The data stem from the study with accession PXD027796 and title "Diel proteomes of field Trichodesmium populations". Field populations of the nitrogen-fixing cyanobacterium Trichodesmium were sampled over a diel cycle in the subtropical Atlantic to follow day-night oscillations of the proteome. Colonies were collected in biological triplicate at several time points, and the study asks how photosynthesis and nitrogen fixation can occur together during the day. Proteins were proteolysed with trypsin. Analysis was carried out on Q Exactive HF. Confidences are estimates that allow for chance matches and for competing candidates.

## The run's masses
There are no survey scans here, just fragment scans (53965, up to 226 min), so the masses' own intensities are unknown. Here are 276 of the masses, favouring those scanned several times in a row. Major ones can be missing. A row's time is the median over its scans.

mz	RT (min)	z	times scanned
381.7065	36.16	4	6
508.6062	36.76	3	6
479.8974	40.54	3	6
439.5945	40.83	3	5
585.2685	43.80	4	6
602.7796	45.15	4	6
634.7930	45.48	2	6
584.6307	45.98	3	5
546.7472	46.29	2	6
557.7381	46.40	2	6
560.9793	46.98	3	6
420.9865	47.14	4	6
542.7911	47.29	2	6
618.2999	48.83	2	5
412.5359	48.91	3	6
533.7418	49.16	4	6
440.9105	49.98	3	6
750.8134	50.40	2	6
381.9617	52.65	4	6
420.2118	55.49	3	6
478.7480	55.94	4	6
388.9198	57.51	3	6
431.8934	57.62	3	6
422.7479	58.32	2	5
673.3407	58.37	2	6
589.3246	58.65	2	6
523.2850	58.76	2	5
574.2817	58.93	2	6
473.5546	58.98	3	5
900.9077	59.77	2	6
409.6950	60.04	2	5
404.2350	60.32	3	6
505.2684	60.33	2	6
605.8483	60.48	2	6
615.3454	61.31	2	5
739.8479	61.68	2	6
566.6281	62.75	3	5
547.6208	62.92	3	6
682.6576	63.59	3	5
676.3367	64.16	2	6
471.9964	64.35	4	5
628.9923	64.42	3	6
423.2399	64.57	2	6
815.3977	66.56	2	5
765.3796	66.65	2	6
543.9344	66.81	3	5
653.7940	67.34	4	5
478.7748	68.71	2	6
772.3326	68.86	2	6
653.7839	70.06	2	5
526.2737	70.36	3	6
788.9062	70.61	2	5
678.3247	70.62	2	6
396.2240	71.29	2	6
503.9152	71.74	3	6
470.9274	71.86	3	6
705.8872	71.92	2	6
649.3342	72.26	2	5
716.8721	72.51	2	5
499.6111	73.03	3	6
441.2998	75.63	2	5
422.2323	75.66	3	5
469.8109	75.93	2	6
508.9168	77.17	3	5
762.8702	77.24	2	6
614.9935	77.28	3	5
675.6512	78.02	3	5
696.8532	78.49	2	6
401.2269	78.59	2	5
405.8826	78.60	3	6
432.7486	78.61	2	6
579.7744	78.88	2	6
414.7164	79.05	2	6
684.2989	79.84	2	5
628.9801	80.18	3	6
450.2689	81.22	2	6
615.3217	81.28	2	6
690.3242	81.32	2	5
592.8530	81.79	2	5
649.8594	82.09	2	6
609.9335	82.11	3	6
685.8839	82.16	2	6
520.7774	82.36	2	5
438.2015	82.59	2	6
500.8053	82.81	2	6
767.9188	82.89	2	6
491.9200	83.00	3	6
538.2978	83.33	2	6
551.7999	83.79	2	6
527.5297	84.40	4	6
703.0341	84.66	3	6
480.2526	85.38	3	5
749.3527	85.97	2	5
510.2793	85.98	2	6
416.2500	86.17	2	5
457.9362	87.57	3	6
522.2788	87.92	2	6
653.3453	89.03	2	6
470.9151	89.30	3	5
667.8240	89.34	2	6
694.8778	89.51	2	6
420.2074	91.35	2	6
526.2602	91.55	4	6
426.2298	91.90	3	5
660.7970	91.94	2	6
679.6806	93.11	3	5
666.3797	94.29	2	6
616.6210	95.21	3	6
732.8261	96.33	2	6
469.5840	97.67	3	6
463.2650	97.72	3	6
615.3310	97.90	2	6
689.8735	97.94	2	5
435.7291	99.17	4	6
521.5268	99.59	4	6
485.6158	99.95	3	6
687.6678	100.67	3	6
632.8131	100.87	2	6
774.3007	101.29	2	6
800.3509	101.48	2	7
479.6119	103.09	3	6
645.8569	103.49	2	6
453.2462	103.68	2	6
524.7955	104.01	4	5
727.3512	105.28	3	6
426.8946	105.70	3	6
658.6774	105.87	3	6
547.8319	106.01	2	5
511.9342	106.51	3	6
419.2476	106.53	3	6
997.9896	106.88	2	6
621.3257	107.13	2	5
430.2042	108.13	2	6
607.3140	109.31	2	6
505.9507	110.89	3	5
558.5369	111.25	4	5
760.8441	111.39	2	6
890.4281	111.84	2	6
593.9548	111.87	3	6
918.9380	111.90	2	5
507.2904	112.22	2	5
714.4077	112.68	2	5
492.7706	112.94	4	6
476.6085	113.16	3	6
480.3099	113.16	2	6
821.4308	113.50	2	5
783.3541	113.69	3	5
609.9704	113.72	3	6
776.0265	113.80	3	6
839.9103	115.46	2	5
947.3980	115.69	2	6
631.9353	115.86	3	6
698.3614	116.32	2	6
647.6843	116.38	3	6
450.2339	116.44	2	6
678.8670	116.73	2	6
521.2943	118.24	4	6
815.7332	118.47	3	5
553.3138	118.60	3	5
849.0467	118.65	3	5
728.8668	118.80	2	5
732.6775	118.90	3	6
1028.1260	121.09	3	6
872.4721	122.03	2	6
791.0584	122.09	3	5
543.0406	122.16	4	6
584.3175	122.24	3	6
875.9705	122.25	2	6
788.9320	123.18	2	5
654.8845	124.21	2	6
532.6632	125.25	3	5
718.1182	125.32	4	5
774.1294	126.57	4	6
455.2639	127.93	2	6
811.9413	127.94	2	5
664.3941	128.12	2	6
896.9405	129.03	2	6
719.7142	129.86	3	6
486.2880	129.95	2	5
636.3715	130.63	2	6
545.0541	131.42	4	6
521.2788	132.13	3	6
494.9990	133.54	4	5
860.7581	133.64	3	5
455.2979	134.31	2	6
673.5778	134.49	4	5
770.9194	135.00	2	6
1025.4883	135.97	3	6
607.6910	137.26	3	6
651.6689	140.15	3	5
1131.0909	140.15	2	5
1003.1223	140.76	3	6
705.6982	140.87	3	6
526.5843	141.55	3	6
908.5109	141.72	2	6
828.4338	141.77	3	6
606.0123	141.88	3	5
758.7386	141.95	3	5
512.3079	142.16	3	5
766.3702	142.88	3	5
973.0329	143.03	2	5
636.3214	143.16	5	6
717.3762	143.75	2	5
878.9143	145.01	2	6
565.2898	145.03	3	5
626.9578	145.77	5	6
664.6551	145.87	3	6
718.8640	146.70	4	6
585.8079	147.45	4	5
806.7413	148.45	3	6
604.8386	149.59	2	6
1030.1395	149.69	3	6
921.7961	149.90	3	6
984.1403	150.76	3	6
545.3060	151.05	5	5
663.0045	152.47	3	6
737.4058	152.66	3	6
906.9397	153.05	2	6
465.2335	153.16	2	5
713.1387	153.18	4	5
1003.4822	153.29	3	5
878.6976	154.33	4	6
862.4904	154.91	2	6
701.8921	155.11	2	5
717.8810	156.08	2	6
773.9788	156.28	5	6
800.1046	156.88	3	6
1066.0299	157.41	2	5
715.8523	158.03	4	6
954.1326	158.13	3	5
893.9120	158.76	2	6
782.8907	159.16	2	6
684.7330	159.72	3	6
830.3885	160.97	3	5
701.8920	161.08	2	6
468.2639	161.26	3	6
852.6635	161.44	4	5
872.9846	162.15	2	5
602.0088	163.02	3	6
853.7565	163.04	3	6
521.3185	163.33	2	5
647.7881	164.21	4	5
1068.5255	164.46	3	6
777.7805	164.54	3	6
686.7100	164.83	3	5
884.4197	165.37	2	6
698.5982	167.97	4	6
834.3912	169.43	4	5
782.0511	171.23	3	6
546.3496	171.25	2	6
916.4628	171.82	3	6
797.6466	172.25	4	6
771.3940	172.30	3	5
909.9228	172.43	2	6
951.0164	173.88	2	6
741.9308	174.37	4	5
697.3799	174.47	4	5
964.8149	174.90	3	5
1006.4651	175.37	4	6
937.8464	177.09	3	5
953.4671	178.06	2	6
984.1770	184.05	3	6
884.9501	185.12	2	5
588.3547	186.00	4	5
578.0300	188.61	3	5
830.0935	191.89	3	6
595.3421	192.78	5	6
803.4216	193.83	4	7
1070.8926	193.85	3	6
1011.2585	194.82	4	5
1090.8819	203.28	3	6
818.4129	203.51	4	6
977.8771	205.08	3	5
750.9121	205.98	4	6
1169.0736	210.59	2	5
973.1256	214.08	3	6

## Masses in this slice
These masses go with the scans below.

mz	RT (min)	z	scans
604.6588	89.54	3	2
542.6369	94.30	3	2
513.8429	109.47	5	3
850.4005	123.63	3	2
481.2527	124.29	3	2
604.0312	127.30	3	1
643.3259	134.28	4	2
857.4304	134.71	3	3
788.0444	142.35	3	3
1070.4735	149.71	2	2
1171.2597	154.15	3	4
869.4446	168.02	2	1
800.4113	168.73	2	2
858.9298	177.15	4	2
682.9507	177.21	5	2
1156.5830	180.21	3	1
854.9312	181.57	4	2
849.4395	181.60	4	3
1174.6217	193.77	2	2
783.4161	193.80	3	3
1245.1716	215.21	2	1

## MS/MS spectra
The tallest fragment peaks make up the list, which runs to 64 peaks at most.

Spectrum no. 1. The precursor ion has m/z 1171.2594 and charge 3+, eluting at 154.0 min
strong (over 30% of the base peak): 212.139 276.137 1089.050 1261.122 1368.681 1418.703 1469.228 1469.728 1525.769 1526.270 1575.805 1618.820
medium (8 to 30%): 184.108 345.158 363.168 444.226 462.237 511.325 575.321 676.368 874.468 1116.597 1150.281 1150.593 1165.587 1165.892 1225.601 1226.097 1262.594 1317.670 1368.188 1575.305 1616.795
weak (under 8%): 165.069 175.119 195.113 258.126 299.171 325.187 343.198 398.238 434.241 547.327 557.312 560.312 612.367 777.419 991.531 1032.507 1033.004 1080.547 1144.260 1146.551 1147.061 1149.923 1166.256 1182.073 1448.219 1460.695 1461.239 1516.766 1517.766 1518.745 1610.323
Call: M(+15.99)KSVVTTVVTAADAAGRFPSQNDLEAVQGNIQR and a sodium ion in place of a proton (+21.982 Da), position not fixed by the fragments
How sure: 0.40
Ion assignments: {"175.119": "y1", "212.139": "b2-CH4SO", "258.126": "b2-H2O", "276.137": "b2", "299.171": "b3-CH4SO", "343.198": "internal-VTAA", "345.158": "b3-H2O", "363.168": "b3", "398.238": "b4-CH4SO", "434.241": "a4", "444.226": "b4-H2O", "462.237": "b4", "1116.597": "b11-NH3", "1149.923": "p-CH4SO+++", "1165.587": "p-NH3+++", "1182.073": "b23++", "1225.601": "y23++", "1226.097": "y23++ isotope", "1516.766": "y29-H2O++", "1525.769": "y29++", "1526.270": "y29++ isotope", "1575.305": "y30++", "1575.805": "y30++ isotope", "1610.323": "y31-NH3++", "1618.820": "y31++"}

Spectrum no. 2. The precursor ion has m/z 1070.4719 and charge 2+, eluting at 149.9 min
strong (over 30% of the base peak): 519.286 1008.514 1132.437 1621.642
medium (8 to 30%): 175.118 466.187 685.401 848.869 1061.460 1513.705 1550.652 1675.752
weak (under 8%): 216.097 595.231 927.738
Call: SQIDESSFTDGVAFDGSSIR plus a sodium ion in place of a proton (+21.982 Da), site not determined
How sure: 0.40
Ion assignments: {"175.118": "y1", "216.097": "b2", "466.187": "b4", "519.286": "y5", "595.231": "b5", "1008.514": "y10", "1061.460": "p-H2O++", "1132.437": "b10"}

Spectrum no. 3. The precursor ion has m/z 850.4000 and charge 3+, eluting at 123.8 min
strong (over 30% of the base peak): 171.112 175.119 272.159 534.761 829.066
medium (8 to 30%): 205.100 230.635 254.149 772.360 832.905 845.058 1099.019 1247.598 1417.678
Call: GITMGFVDLM(+15.99)REDHVEQDRER
How sure: 0.80
Also possible: GITM(+15.99)GFVDLMREDHVEQDRER (confidence 0.10)
Ion assignments, taking the likeliest candidate: {"171.112": "b2", "175.119": "y1", "230.635": "y3++", "254.149": "b3-H2O", "272.159": "b3", "534.761": "y8++", "829.066": "p-CH4SO+++", "1417.678": "b13-CH4SO"}

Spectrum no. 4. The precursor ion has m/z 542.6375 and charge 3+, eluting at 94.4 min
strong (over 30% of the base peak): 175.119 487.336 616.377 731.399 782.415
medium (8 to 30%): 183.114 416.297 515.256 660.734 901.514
Call: TDARAPLGLDEAIKR
How sure: 0.99
Ion assignments: {"175.119": "y1", "416.297": "y3", "487.336": "y4", "515.256": "b5", "616.377": "y5", "731.399": "y6", "782.415": "b8", "901.514": "y8"}

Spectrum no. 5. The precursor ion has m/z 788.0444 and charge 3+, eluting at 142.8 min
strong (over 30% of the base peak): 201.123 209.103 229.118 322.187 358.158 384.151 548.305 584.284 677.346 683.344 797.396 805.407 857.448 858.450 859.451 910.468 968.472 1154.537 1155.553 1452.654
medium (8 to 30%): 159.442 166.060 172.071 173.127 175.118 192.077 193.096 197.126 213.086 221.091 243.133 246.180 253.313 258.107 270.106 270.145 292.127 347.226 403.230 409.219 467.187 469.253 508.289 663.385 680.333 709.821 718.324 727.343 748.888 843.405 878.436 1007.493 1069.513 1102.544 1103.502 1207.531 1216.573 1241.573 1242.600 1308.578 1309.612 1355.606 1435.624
Call: AHLFDVNLPDGNTYQESNTVK
How sure: 0.99
Ion assignments: {"172.071": "internal-GN", "173.127": "internal-TV-CO", "201.123": "internal-TV", "209.103": "b2", "213.086": "internal-PD", "246.180": "y2", "258.107": "internal-QE", "270.106": "internal-PDG", "292.127": "internal-YQ", "322.187": "b3", "347.226": "y3", "384.151": "internal-PDGN", "469.253": "b4", "548.305": "y5", "584.284": "b5", "677.346": "y6", "683.344": "b6", "718.324": "y13-NH3++", "797.396": "b7", "805.407": "y7", "843.405": "b15++", "910.468": "b8", "968.472": "y8", "1069.513": "y9", "1355.606": "y12", "1435.624": "y13-NH3", "1452.654": "y13"}

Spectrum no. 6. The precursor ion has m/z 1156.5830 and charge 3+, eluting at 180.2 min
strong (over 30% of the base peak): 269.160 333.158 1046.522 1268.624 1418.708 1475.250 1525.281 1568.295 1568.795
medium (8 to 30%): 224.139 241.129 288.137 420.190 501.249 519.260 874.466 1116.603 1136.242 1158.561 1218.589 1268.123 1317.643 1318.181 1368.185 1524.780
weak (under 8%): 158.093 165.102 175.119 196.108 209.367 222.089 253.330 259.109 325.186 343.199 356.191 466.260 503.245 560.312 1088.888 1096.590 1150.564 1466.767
Call: (+57.02)-M(+15.99)KSVLSTTVASADLAGRFPSGSDLESVQGSLQR
How sure: 0.30
Also possible: M(+15.99)K(+57.02)SVLSTTVASADLAGRFPSGSDLESVQGSLQR (confidence 0.10)
Ion assignments, taking the likeliest candidate: {"158.093": "y1-NH3", "175.119": "y1", "269.160": "b2-CH4SO", "333.158": "b2", "356.191": "b3-CH4SO", "420.190": "b3", "501.249": "b4-H2O", "519.260": "b4", "560.312": "y5", "874.466": "y8", "1116.603": "y10", "1150.564": "p-H2O+++", "1418.708": "y28++", "1475.250": "y29++", "1524.780": "y30++", "1525.281": "y30++ isotope", "1568.295": "y31++", "1568.795": "y31++ isotope"}

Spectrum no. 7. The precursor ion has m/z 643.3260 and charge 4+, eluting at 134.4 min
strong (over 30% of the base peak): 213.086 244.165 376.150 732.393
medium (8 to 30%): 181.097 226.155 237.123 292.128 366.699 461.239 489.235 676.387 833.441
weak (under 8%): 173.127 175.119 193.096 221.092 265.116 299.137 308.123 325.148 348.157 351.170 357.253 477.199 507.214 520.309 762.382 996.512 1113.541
Call: SGYQAGVKDYKLTYYTPDYIPK
How sure: 0.90
Ion assignments: {"193.096": "internal-GY-CO", "213.086": "internal-PD", "221.092": "internal-GY", "226.155": "y2-H2O", "237.123": "internal-TY-CO", "244.165": "y2", "265.116": "internal-TY", "292.128": "internal-YQ", "308.123": "b3", "357.253": "y3", "366.699": "y6++", "376.150": "internal-PDY", "477.199": "internal-YTPD", "489.235": "internal-PDYI", "507.214": "b5", "520.309": "y4", "732.393": "y6", "833.441": "y7", "996.512": "y8"}

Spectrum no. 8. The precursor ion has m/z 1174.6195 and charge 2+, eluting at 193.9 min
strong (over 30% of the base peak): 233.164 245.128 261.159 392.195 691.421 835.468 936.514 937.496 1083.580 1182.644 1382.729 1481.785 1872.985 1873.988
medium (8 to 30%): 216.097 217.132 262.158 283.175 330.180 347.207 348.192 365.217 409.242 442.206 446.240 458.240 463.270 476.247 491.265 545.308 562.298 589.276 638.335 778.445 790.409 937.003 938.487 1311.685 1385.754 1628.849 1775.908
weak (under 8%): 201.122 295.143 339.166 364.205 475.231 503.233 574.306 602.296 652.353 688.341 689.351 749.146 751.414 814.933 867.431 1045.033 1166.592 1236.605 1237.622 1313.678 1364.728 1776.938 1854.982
Call: FLSQPFFVAEVFTGSPGKYVK
How sure: 0.99
Ion assignments: {"201.122": "internal-LS", "216.097": "internal-SQ", "217.132": "internal-PF-CO", "233.164": "a2", "245.128": "internal-PF", "261.159": "b2", "283.175": "internal-PGK", "295.143": "internal-FF", "330.180": "b3-H2O", "348.192": "b3", "392.195": "internal-PFF", "409.242": "y3", "446.240": "internal-PGKY", "458.240": "b4-H2O", "476.247": "b4", "491.265": "internal-PFFV", "545.308": "internal-PGKYV", "562.298": "internal-PFFVA", "691.421": "y6", "778.445": "y7", "814.933": "y15++", "835.468": "y8", "867.431": "b7", "936.514": "y9", "937.003": "y17++", "1083.580": "y10", "1166.592": "b10", "1182.644": "y11", "1311.685": "y12", "1364.728": "y13-H2O", "1382.729": "y13", "1481.785": "y14", "1628.849": "y15", "1775.908": "y16", "1854.982": "y17-H2O", "1872.985": "y17", "1873.988": "y17 isotope"}

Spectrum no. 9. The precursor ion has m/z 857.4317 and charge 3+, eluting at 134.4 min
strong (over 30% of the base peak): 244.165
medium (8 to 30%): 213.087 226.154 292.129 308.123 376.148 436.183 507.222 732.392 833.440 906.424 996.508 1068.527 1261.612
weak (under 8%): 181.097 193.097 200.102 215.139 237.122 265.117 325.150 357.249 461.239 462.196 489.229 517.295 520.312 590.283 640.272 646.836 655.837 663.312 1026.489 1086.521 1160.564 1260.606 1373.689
The same neutral mass as scan 7, in a different charge state and at about the same time. Recurring here: scan 7's b3, b5, y2, y3, y4, y6, y7 and y8.
Call: SGYQAGVKDYKLTYYTPDYIPK
How sure: 0.99
Ion assignments: {"200.102": "internal-QA", "213.087": "internal-PD", "215.139": "internal-LT", "226.154": "y2-H2O", "237.122": "internal-TY-CO", "244.165": "y2", "265.117": "internal-TY", "292.129": "internal-YQ", "308.123": "b3", "357.249": "y3", "376.148": "internal-PDY", "436.183": "b4", "507.222": "b5", "520.312": "y4", "590.283": "b11-H2O++", "646.836": "b12-H2O++", "655.837": "b12++", "663.312": "b7", "732.392": "y6", "833.440": "y7", "906.424": "b9", "996.508": "y8", "1260.606": "y10", "1373.689": "y11"}

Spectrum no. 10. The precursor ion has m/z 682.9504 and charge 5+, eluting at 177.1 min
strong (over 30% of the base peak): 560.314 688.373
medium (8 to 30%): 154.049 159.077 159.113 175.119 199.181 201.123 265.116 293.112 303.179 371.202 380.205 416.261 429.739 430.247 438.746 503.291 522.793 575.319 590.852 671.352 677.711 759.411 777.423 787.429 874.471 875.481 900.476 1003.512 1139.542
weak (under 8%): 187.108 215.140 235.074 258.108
Call: M(+15.99)KSVLSTTVASADLAGRFPSGSDLESVQGSLQR
How sure: 0.90
Ion assignments: {"159.077": "internal-AS", "159.113": "internal-SV-CO", "175.119": "y1", "187.108": "internal-SV", "201.123": "internal-LS", "303.179": "y2", "416.261": "y3", "503.291": "y4", "560.314": "y5", "575.319": "b5", "671.352": "y6-NH3", "688.373": "y6", "787.429": "y7", "874.471": "y8", "875.481": "y8 isotope", "1003.512": "y9", "1139.542": "b23-NH3++"}

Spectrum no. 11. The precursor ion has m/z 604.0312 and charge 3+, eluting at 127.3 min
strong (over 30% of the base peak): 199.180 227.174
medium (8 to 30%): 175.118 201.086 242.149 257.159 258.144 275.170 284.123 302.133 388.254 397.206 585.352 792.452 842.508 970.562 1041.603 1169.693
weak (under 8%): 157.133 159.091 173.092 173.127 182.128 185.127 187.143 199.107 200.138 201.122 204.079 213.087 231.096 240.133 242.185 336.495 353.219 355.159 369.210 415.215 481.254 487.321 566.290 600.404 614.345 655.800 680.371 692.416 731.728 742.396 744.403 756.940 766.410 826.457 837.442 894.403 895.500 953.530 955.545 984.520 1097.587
Call: LLAETLKAQGGQLVLQK
How sure: 0.99
Ion assignments: {"157.133": "internal-LA-CO", "173.092": "internal-AE-CO", "185.127": "internal-LA", "199.180": "a2", "200.138": "internal-KA", "201.086": "internal-AE", "213.087": "internal-ET-H2O", "227.174": "b2", "231.096": "internal-ET", "242.149": "internal-QL", "242.185": "internal-LK", "257.159": "y2-H2O", "258.144": "y2-NH3", "275.170": "y2", "284.123": "internal-AET-H2O", "302.133": "internal-AET", "388.254": "y3", "415.215": "internal-LAET", "487.321": "y4", "585.352": "y11++", "600.404": "y5", "692.416": "y13++", "756.940": "y14++", "792.452": "y15++", "842.508": "y8", "953.530": "y9-NH3", "970.562": "y9", "1041.603": "y10", "1169.693": "y11"}

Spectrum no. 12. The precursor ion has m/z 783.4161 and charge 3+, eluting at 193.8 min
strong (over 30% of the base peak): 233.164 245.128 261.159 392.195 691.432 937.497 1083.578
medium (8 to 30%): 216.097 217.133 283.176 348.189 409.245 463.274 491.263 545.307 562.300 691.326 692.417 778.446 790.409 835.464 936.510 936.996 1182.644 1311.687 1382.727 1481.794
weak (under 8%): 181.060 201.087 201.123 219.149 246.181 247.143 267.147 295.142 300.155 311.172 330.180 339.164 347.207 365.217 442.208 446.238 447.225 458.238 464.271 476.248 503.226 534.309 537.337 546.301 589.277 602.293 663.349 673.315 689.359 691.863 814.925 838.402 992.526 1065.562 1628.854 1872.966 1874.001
Same neutral mass as scan 8, at another charge and at about the same time. Shared peaks include scan 8's y11, y12, y13, y14, y15, y15++, y17 and y17++.
Call: FLSQPFFVAEVFTGSPGKYVK
How sure: 0.99
Ion assignments: {"201.087": "internal-AE", "201.123": "internal-LS", "216.097": "internal-SQ", "217.133": "internal-PF-CO", "219.149": "internal-FV-CO", "233.164": "a2", "245.128": "internal-PF", "246.181": "y2", "247.143": "internal-FV", "261.159": "b2", "267.147": "internal-FF-CO", "283.176": "internal-PGK", "295.142": "internal-FF", "300.155": "internal-VAE", "330.180": "b3-H2O", "348.189": "b3", "392.195": "internal-PFF", "409.245": "y3", "446.238": "internal-PGKY", "447.225": "internal-FVAE", "458.238": "b4-H2O", "476.248": "b4", "491.263": "internal-PFFV", "537.337": "y4", "545.307": "internal-PGKYV", "562.300": "internal-PFFVA", "691.863": "y13++", "778.446": "y7", "814.925": "y15++", "835.464": "y8", "936.510": "y9", "936.996": "y17++", "937.497": "y17++ isotope", "1065.562": "y10-H2O", "1083.578": "y10", "1182.644": "y11", "1311.687": "y12", "1382.727": "y13", "1481.794": "y14", "1628.854": "y15", "1872.966": "y17"}

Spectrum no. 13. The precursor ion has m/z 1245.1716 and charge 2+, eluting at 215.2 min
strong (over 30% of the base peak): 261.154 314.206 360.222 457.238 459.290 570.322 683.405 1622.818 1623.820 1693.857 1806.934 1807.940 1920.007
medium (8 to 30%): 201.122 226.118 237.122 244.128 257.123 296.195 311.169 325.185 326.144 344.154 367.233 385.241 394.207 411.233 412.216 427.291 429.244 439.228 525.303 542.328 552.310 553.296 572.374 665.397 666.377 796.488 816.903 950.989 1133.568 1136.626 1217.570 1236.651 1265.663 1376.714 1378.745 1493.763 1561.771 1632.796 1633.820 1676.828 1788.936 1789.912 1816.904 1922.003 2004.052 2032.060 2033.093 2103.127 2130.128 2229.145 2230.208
Call: AGQSLLIIAEDIEGEALATLVVNK plus a sodium ion in place of a proton (+21.982 Da), site not determined
How sure: 0.90
Ion assignments: {"201.122": "internal-SL", "244.128": "y2-NH3", "257.123": "b3", "261.154": "y2", "296.195": "internal-SLL-H2O", "314.206": "internal-SLL", "326.144": "b4-H2O", "344.154": "b4", "360.222": "y3", "385.241": "internal-ATLV", "427.291": "internal-SLLI", "429.244": "a5", "439.228": "b5-H2O", "457.238": "b5", "459.290": "y4", "542.328": "a6", "552.310": "b6-H2O", "553.296": "b6-NH3", "570.322": "b6", "572.374": "y5", "665.397": "b7-H2O", "666.377": "b7-NH3", "683.405": "b7", "796.488": "b8", "1236.651": "p-NH3++", "1265.663": "y12", "1378.745": "y13", "1493.763": "y14", "1561.771": "b15", "1622.818": "y15", "1623.820": "y15 isotope", "1632.796": "b16", "1676.828": "y16-NH3", "1693.857": "y16", "1788.936": "y17-H2O", "1789.912": "y17-NH3", "1806.934": "y17", "1807.940": "y17 isotope", "1816.904": "b18", "1920.007": "y18", "2033.093": "y19", "2130.128": "b21"}

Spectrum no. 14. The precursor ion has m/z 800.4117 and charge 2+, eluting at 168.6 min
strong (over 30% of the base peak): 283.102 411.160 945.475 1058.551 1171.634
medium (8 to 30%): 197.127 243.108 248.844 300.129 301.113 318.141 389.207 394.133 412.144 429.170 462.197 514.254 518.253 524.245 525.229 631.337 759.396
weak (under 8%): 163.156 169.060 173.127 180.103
Call: EGNQILWQLERVD
How sure: 0.99
Ion assignments: {"169.060": "b2-H2O", "243.108": "internal-NQ", "283.102": "b3-H2O", "300.129": "internal-GNQ", "301.113": "b3", "389.207": "y3", "411.160": "b4-H2O", "412.144": "b4-NH3", "429.170": "b4", "518.253": "y4", "524.245": "b5-H2O", "525.229": "b5-NH3", "631.337": "y5", "759.396": "y6", "945.475": "y7", "1058.551": "y8", "1171.634": "y9"}

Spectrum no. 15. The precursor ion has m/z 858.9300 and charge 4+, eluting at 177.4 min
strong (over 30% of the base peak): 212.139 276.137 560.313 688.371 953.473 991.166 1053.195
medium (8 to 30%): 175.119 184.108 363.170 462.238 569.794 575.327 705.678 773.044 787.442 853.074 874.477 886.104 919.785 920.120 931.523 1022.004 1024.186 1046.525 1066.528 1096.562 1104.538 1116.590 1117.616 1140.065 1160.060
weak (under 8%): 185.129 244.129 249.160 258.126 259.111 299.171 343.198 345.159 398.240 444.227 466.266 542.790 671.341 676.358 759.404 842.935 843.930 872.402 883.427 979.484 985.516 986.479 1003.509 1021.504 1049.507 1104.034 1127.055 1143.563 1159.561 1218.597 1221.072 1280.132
Call: M(+15.99)KSVLSTTVASADLAGRFPSGSDLESVQGSLQR + a sodium ion in place of a proton (+21.982 Da) (site open)
How sure: 0.40
Ion assignments: {"175.119": "y1", "185.129": "internal-LA", "212.139": "b2-CH4SO", "258.126": "b2-H2O", "259.111": "b2-NH3", "276.137": "b2", "299.171": "b3-CH4SO", "345.159": "b3-H2O", "363.170": "b3", "398.240": "b4-CH4SO", "444.227": "b4-H2O", "462.238": "b4", "560.313": "y5", "575.327": "b5", "671.341": "y6-NH3", "688.371": "y6", "705.678": "b21+++", "773.044": "b23+++", "787.442": "y7", "842.935": "p-CH4SO++++", "874.477": "y8", "953.473": "y28+++", "985.516": "y9-H2O", "986.479": "y9-NH3", "991.166": "y29+++", "1003.509": "y9", "1024.186": "y30+++", "1049.507": "b21-NH3++", "1053.195": "y31+++", "1116.590": "y10", "1280.132": "b25++"}

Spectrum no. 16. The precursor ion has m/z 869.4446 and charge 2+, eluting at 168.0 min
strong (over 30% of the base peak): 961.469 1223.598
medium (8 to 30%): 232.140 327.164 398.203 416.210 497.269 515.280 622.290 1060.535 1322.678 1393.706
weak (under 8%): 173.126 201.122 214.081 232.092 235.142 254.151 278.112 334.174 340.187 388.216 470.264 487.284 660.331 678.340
Call: SGSLAVYVPLEGGFEGR
How sure: 0.99
Ion assignments: {"173.126": "internal-SL-CO", "201.122": "internal-SL", "214.081": "b3-H2O", "232.092": "b3", "232.140": "y2", "327.164": "b4-H2O", "334.174": "internal-AVY", "340.187": "internal-PLE", "388.216": "a5", "398.203": "b5-H2O", "416.210": "b5", "487.284": "a6", "497.269": "b6-H2O", "515.280": "b6", "622.290": "y6", "660.331": "b7-H2O", "678.340": "b7", "961.469": "y9", "1060.535": "y10", "1223.598": "y11", "1322.678": "y12", "1393.706": "y13"}

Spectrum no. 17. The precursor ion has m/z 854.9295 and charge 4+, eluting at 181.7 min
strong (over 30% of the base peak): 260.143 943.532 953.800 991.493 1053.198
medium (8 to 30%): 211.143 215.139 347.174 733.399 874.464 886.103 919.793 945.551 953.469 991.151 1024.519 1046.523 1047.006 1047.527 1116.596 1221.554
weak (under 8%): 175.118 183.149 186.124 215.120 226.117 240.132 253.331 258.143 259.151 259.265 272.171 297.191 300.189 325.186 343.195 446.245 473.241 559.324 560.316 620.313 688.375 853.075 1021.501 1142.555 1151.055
Call: MKSVLSTTVASADLAGRFPSGSDLESVQGSLQR + a sodium ion in place of a proton (+21.982 Da) (site open)
How sure: 0.40
Ion assignments: {"175.118": "y1", "240.132": "internal-VAS-H2O", "258.143": "internal-VAS", "260.143": "b2", "300.189": "internal-SVL", "347.174": "b3", "446.245": "b4", "559.324": "b5", "560.316": "y5", "688.375": "y6", "874.464": "y8", "953.469": "y28+++", "953.800": "y28+++ isotope", "991.151": "y29+++", "991.493": "y29+++ isotope", "1021.501": "b20++", "1053.198": "y31+++", "1116.596": "y10", "1142.555": "b23-NH3++", "1151.055": "b23++"}

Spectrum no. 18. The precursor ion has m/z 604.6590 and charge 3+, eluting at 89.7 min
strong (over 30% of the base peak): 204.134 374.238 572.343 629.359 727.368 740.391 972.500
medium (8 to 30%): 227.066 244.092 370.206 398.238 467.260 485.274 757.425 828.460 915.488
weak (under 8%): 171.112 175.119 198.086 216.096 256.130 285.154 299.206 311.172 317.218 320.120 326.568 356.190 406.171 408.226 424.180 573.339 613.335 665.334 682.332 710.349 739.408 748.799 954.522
Call: DQKLGANIGSAQGPTGLGK
How sure: 0.99
Ion assignments: {"171.112": "internal-LG", "204.134": "y2", "216.096": "a2", "227.066": "b2-NH3", "244.092": "b2", "256.130": "internal-GPT", "285.154": "internal-NIG", "299.206": "y3-H2O", "317.218": "y3", "356.190": "internal-LGAN", "370.206": "y8-H2O++", "374.238": "y4", "467.260": "b4-H2O", "485.274": "b4", "572.343": "y6", "613.335": "b6", "629.359": "y7", "710.349": "b7-NH3", "727.368": "b7", "739.408": "y8-H2O", "740.391": "y8-NH3", "757.425": "y8", "828.460": "y9", "915.488": "y10", "972.500": "y11"}

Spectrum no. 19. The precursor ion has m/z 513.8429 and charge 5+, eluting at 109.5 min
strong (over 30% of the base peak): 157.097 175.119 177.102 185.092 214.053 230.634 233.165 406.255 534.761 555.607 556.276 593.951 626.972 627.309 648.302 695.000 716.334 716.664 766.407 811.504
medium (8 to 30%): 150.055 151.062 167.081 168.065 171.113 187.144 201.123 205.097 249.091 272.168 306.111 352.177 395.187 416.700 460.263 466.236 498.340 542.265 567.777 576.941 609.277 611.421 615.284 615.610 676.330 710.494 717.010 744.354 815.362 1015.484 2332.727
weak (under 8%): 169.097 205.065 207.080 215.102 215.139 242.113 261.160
Call: GITM(+15.99)GFVDLM(+15.99)REDHVEQDRER
How sure: 0.99
Ion assignments: {"171.113": "b2", "175.119": "y1", "230.634": "y3++", "306.111": "internal-TM(+15.99)G", "352.177": "y5++", "395.187": "y9+++", "416.700": "y6++", "460.263": "y3", "466.236": "y7++", "534.761": "y8++", "576.941": "y13+++", "615.284": "y14+++", "627.309": "b11++", "648.302": "y15+++", "716.334": "y17+++", "716.664": "y17+++ isotope", "815.362": "y6-NH3"}

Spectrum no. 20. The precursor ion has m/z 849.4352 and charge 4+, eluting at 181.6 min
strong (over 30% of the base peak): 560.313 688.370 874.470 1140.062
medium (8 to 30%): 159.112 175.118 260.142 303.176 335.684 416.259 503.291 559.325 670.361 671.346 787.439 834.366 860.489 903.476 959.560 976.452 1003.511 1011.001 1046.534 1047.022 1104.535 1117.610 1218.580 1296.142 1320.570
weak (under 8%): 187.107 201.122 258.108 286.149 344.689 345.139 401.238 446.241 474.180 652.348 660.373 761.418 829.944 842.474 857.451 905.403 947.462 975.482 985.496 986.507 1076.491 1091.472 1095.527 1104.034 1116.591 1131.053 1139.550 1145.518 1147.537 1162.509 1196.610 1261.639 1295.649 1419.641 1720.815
Against scan 10, the neutral mass is about 16.00 Da lighter. Shared peaks include scan 10's y2, y3, y4, y5, y6, y7, y8 and y9. Moved by the same mass: that scan's b5 to 559.325.
Call: MKSVLSTTVASADLAGRFPSGSDLESVQGSLQR
How sure: 0.90
Ion assignments: {"159.112": "internal-SV-CO", "175.118": "y1", "187.107": "internal-SV", "201.122": "internal-LS", "260.142": "b2", "286.149": "y2-NH3", "303.176": "y2", "335.684": "y6-H2O++", "344.689": "y6++", "345.139": "internal-ASAD", "401.238": "internal-VLST", "416.259": "y3", "446.241": "b4", "503.291": "y4", "559.325": "b5", "560.313": "y5", "670.361": "y6-H2O", "671.346": "y6-NH3", "688.370": "y6", "787.439": "y7", "857.451": "y8-NH3", "874.470": "y8", "985.496": "y9-H2O", "986.507": "y9-H2O isotope", "1003.511": "y9", "1116.591": "y10", "1131.053": "b23-H2O++", "1140.062": "b23++", "1196.610": "b24++", "1295.649": "b26-H2O++", "1296.142": "b26-NH3++"}

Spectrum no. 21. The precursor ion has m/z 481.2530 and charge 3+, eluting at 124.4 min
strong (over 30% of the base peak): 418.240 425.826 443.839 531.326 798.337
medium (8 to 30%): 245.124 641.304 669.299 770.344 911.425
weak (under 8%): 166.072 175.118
Call: ARDYYEILGVSR
How sure: 0.90
Ion assignments: {"175.118": "y1", "245.124": "y2-NH3", "418.240": "y4", "531.326": "y5", "641.304": "a5", "669.299": "b5", "770.344": "a6", "798.337": "b6", "911.425": "b7"}

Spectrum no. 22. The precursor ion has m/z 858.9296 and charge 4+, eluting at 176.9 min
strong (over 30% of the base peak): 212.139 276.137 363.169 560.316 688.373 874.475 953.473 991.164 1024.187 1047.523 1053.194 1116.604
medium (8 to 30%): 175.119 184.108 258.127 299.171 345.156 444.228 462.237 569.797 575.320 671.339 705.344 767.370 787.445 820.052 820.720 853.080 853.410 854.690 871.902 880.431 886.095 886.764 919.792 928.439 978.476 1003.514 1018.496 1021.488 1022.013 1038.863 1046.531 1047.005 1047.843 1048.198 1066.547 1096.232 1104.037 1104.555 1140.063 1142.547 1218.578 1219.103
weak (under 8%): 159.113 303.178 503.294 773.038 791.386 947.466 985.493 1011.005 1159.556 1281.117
Call: M(+15.99)KSVLSTTVASADLAGRFPSGSDLESVQGSLQR and a sodium ion in place of a proton (+21.982 Da), position not fixed by the fragments
How sure: 0.40
Ion assignments: {"175.119": "y1", "212.139": "b2-CH4SO", "258.127": "b2-H2O", "276.137": "b2", "299.171": "b3-CH4SO", "303.178": "y2", "345.156": "b3-H2O", "363.169": "b3", "444.228": "b4-H2O", "462.237": "b4", "503.294": "y4", "560.316": "y5", "575.320": "b5", "671.339": "y6-NH3", "688.373": "y6", "773.038": "b23+++", "787.445": "y7", "791.386": "y15++", "874.475": "y8", "953.473": "y28+++", "991.164": "y29+++", "1003.514": "y9", "1024.187": "y30+++", "1053.194": "y31+++", "1104.555": "b11-NH3", "1116.604": "y10"}

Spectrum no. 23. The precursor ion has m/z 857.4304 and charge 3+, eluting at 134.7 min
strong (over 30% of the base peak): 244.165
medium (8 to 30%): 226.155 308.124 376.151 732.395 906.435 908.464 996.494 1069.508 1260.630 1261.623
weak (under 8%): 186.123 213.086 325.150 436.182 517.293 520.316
Same precursor as scan 9 and at about the same time. Recurring here: that scan's b3, b4, b9, y2, y4, y6, y8 and y10.
Call: SGYQAGVKDYKLTYYTPDYIPK
How sure: 0.90
Ion assignments: {"213.086": "internal-PD", "226.155": "y2-H2O", "244.165": "y2", "308.124": "b3", "376.151": "internal-PDY", "436.182": "b4", "520.316": "y4", "732.395": "y6", "906.435": "b9", "996.494": "y8", "1069.508": "b10", "1260.630": "y10", "1261.623": "y10 isotope"}

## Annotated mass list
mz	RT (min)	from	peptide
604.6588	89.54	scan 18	DQKLGANIGSAQGPTGLGK
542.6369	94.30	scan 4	TDARAPLGLDEAIKR
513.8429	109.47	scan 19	GITM(+15.99)GFVDLM(+15.99)REDHVEQDRER
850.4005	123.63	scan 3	GITMGFVDLM(+15.99)REDHVEQDRER (site uncertain)
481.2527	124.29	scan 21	ARDYYEILGVSR
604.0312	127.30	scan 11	LLAETLKAQGGQLVLQK
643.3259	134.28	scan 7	SGYQAGVKDYKLTYYTPDYIPK
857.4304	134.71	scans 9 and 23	SGYQAGVKDYKLTYYTPDYIPK
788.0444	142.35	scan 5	AHLFDVNLPDGNTYQESNTVK
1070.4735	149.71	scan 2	SQIDESSFTDGVAFDGSSIR, carrying a sodium ion in place of a proton (+21.982 Da) at an undetermined site (only a guess)
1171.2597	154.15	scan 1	M(+15.99)KSVVTTVVTAADAAGRFPSQNDLEAVQGNIQR with a sodium ion in place of a proton (+21.982 Da); the site is not settled (only a guess)
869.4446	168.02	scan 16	SGSLAVYVPLEGGFEGR
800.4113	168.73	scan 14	EGNQILWQLERVD
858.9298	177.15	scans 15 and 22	M(+15.99)KSVLSTTVASADLAGRFPSGSDLESVQGSLQR with a sodium ion in place of a proton (+21.982 Da) (unlocalised) (only a guess)
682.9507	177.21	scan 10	M(+15.99)KSVLSTTVASADLAGRFPSGSDLESVQGSLQR
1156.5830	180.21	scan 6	(+57.02)-M(+15.99)KSVLSTTVASADLAGRFPSGSDLESVQGSLQR (only a guess)
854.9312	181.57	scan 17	MKSVLSTTVASADLAGRFPSGSDLESVQGSLQR plus a sodium ion in place of a proton (+21.982 Da), site not determined (only a guess)
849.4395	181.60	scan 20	MKSVLSTTVASADLAGRFPSGSDLESVQGSLQR
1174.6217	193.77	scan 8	FLSQPFFVAEVFTGSPGKYVK
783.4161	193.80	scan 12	FLSQPFFVAEVFTGSPGKYVK
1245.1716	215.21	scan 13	AGQSLLIIAEDIEGEALATLVVNK plus a sodium ion in place of a proton (+21.982 Da), site not determined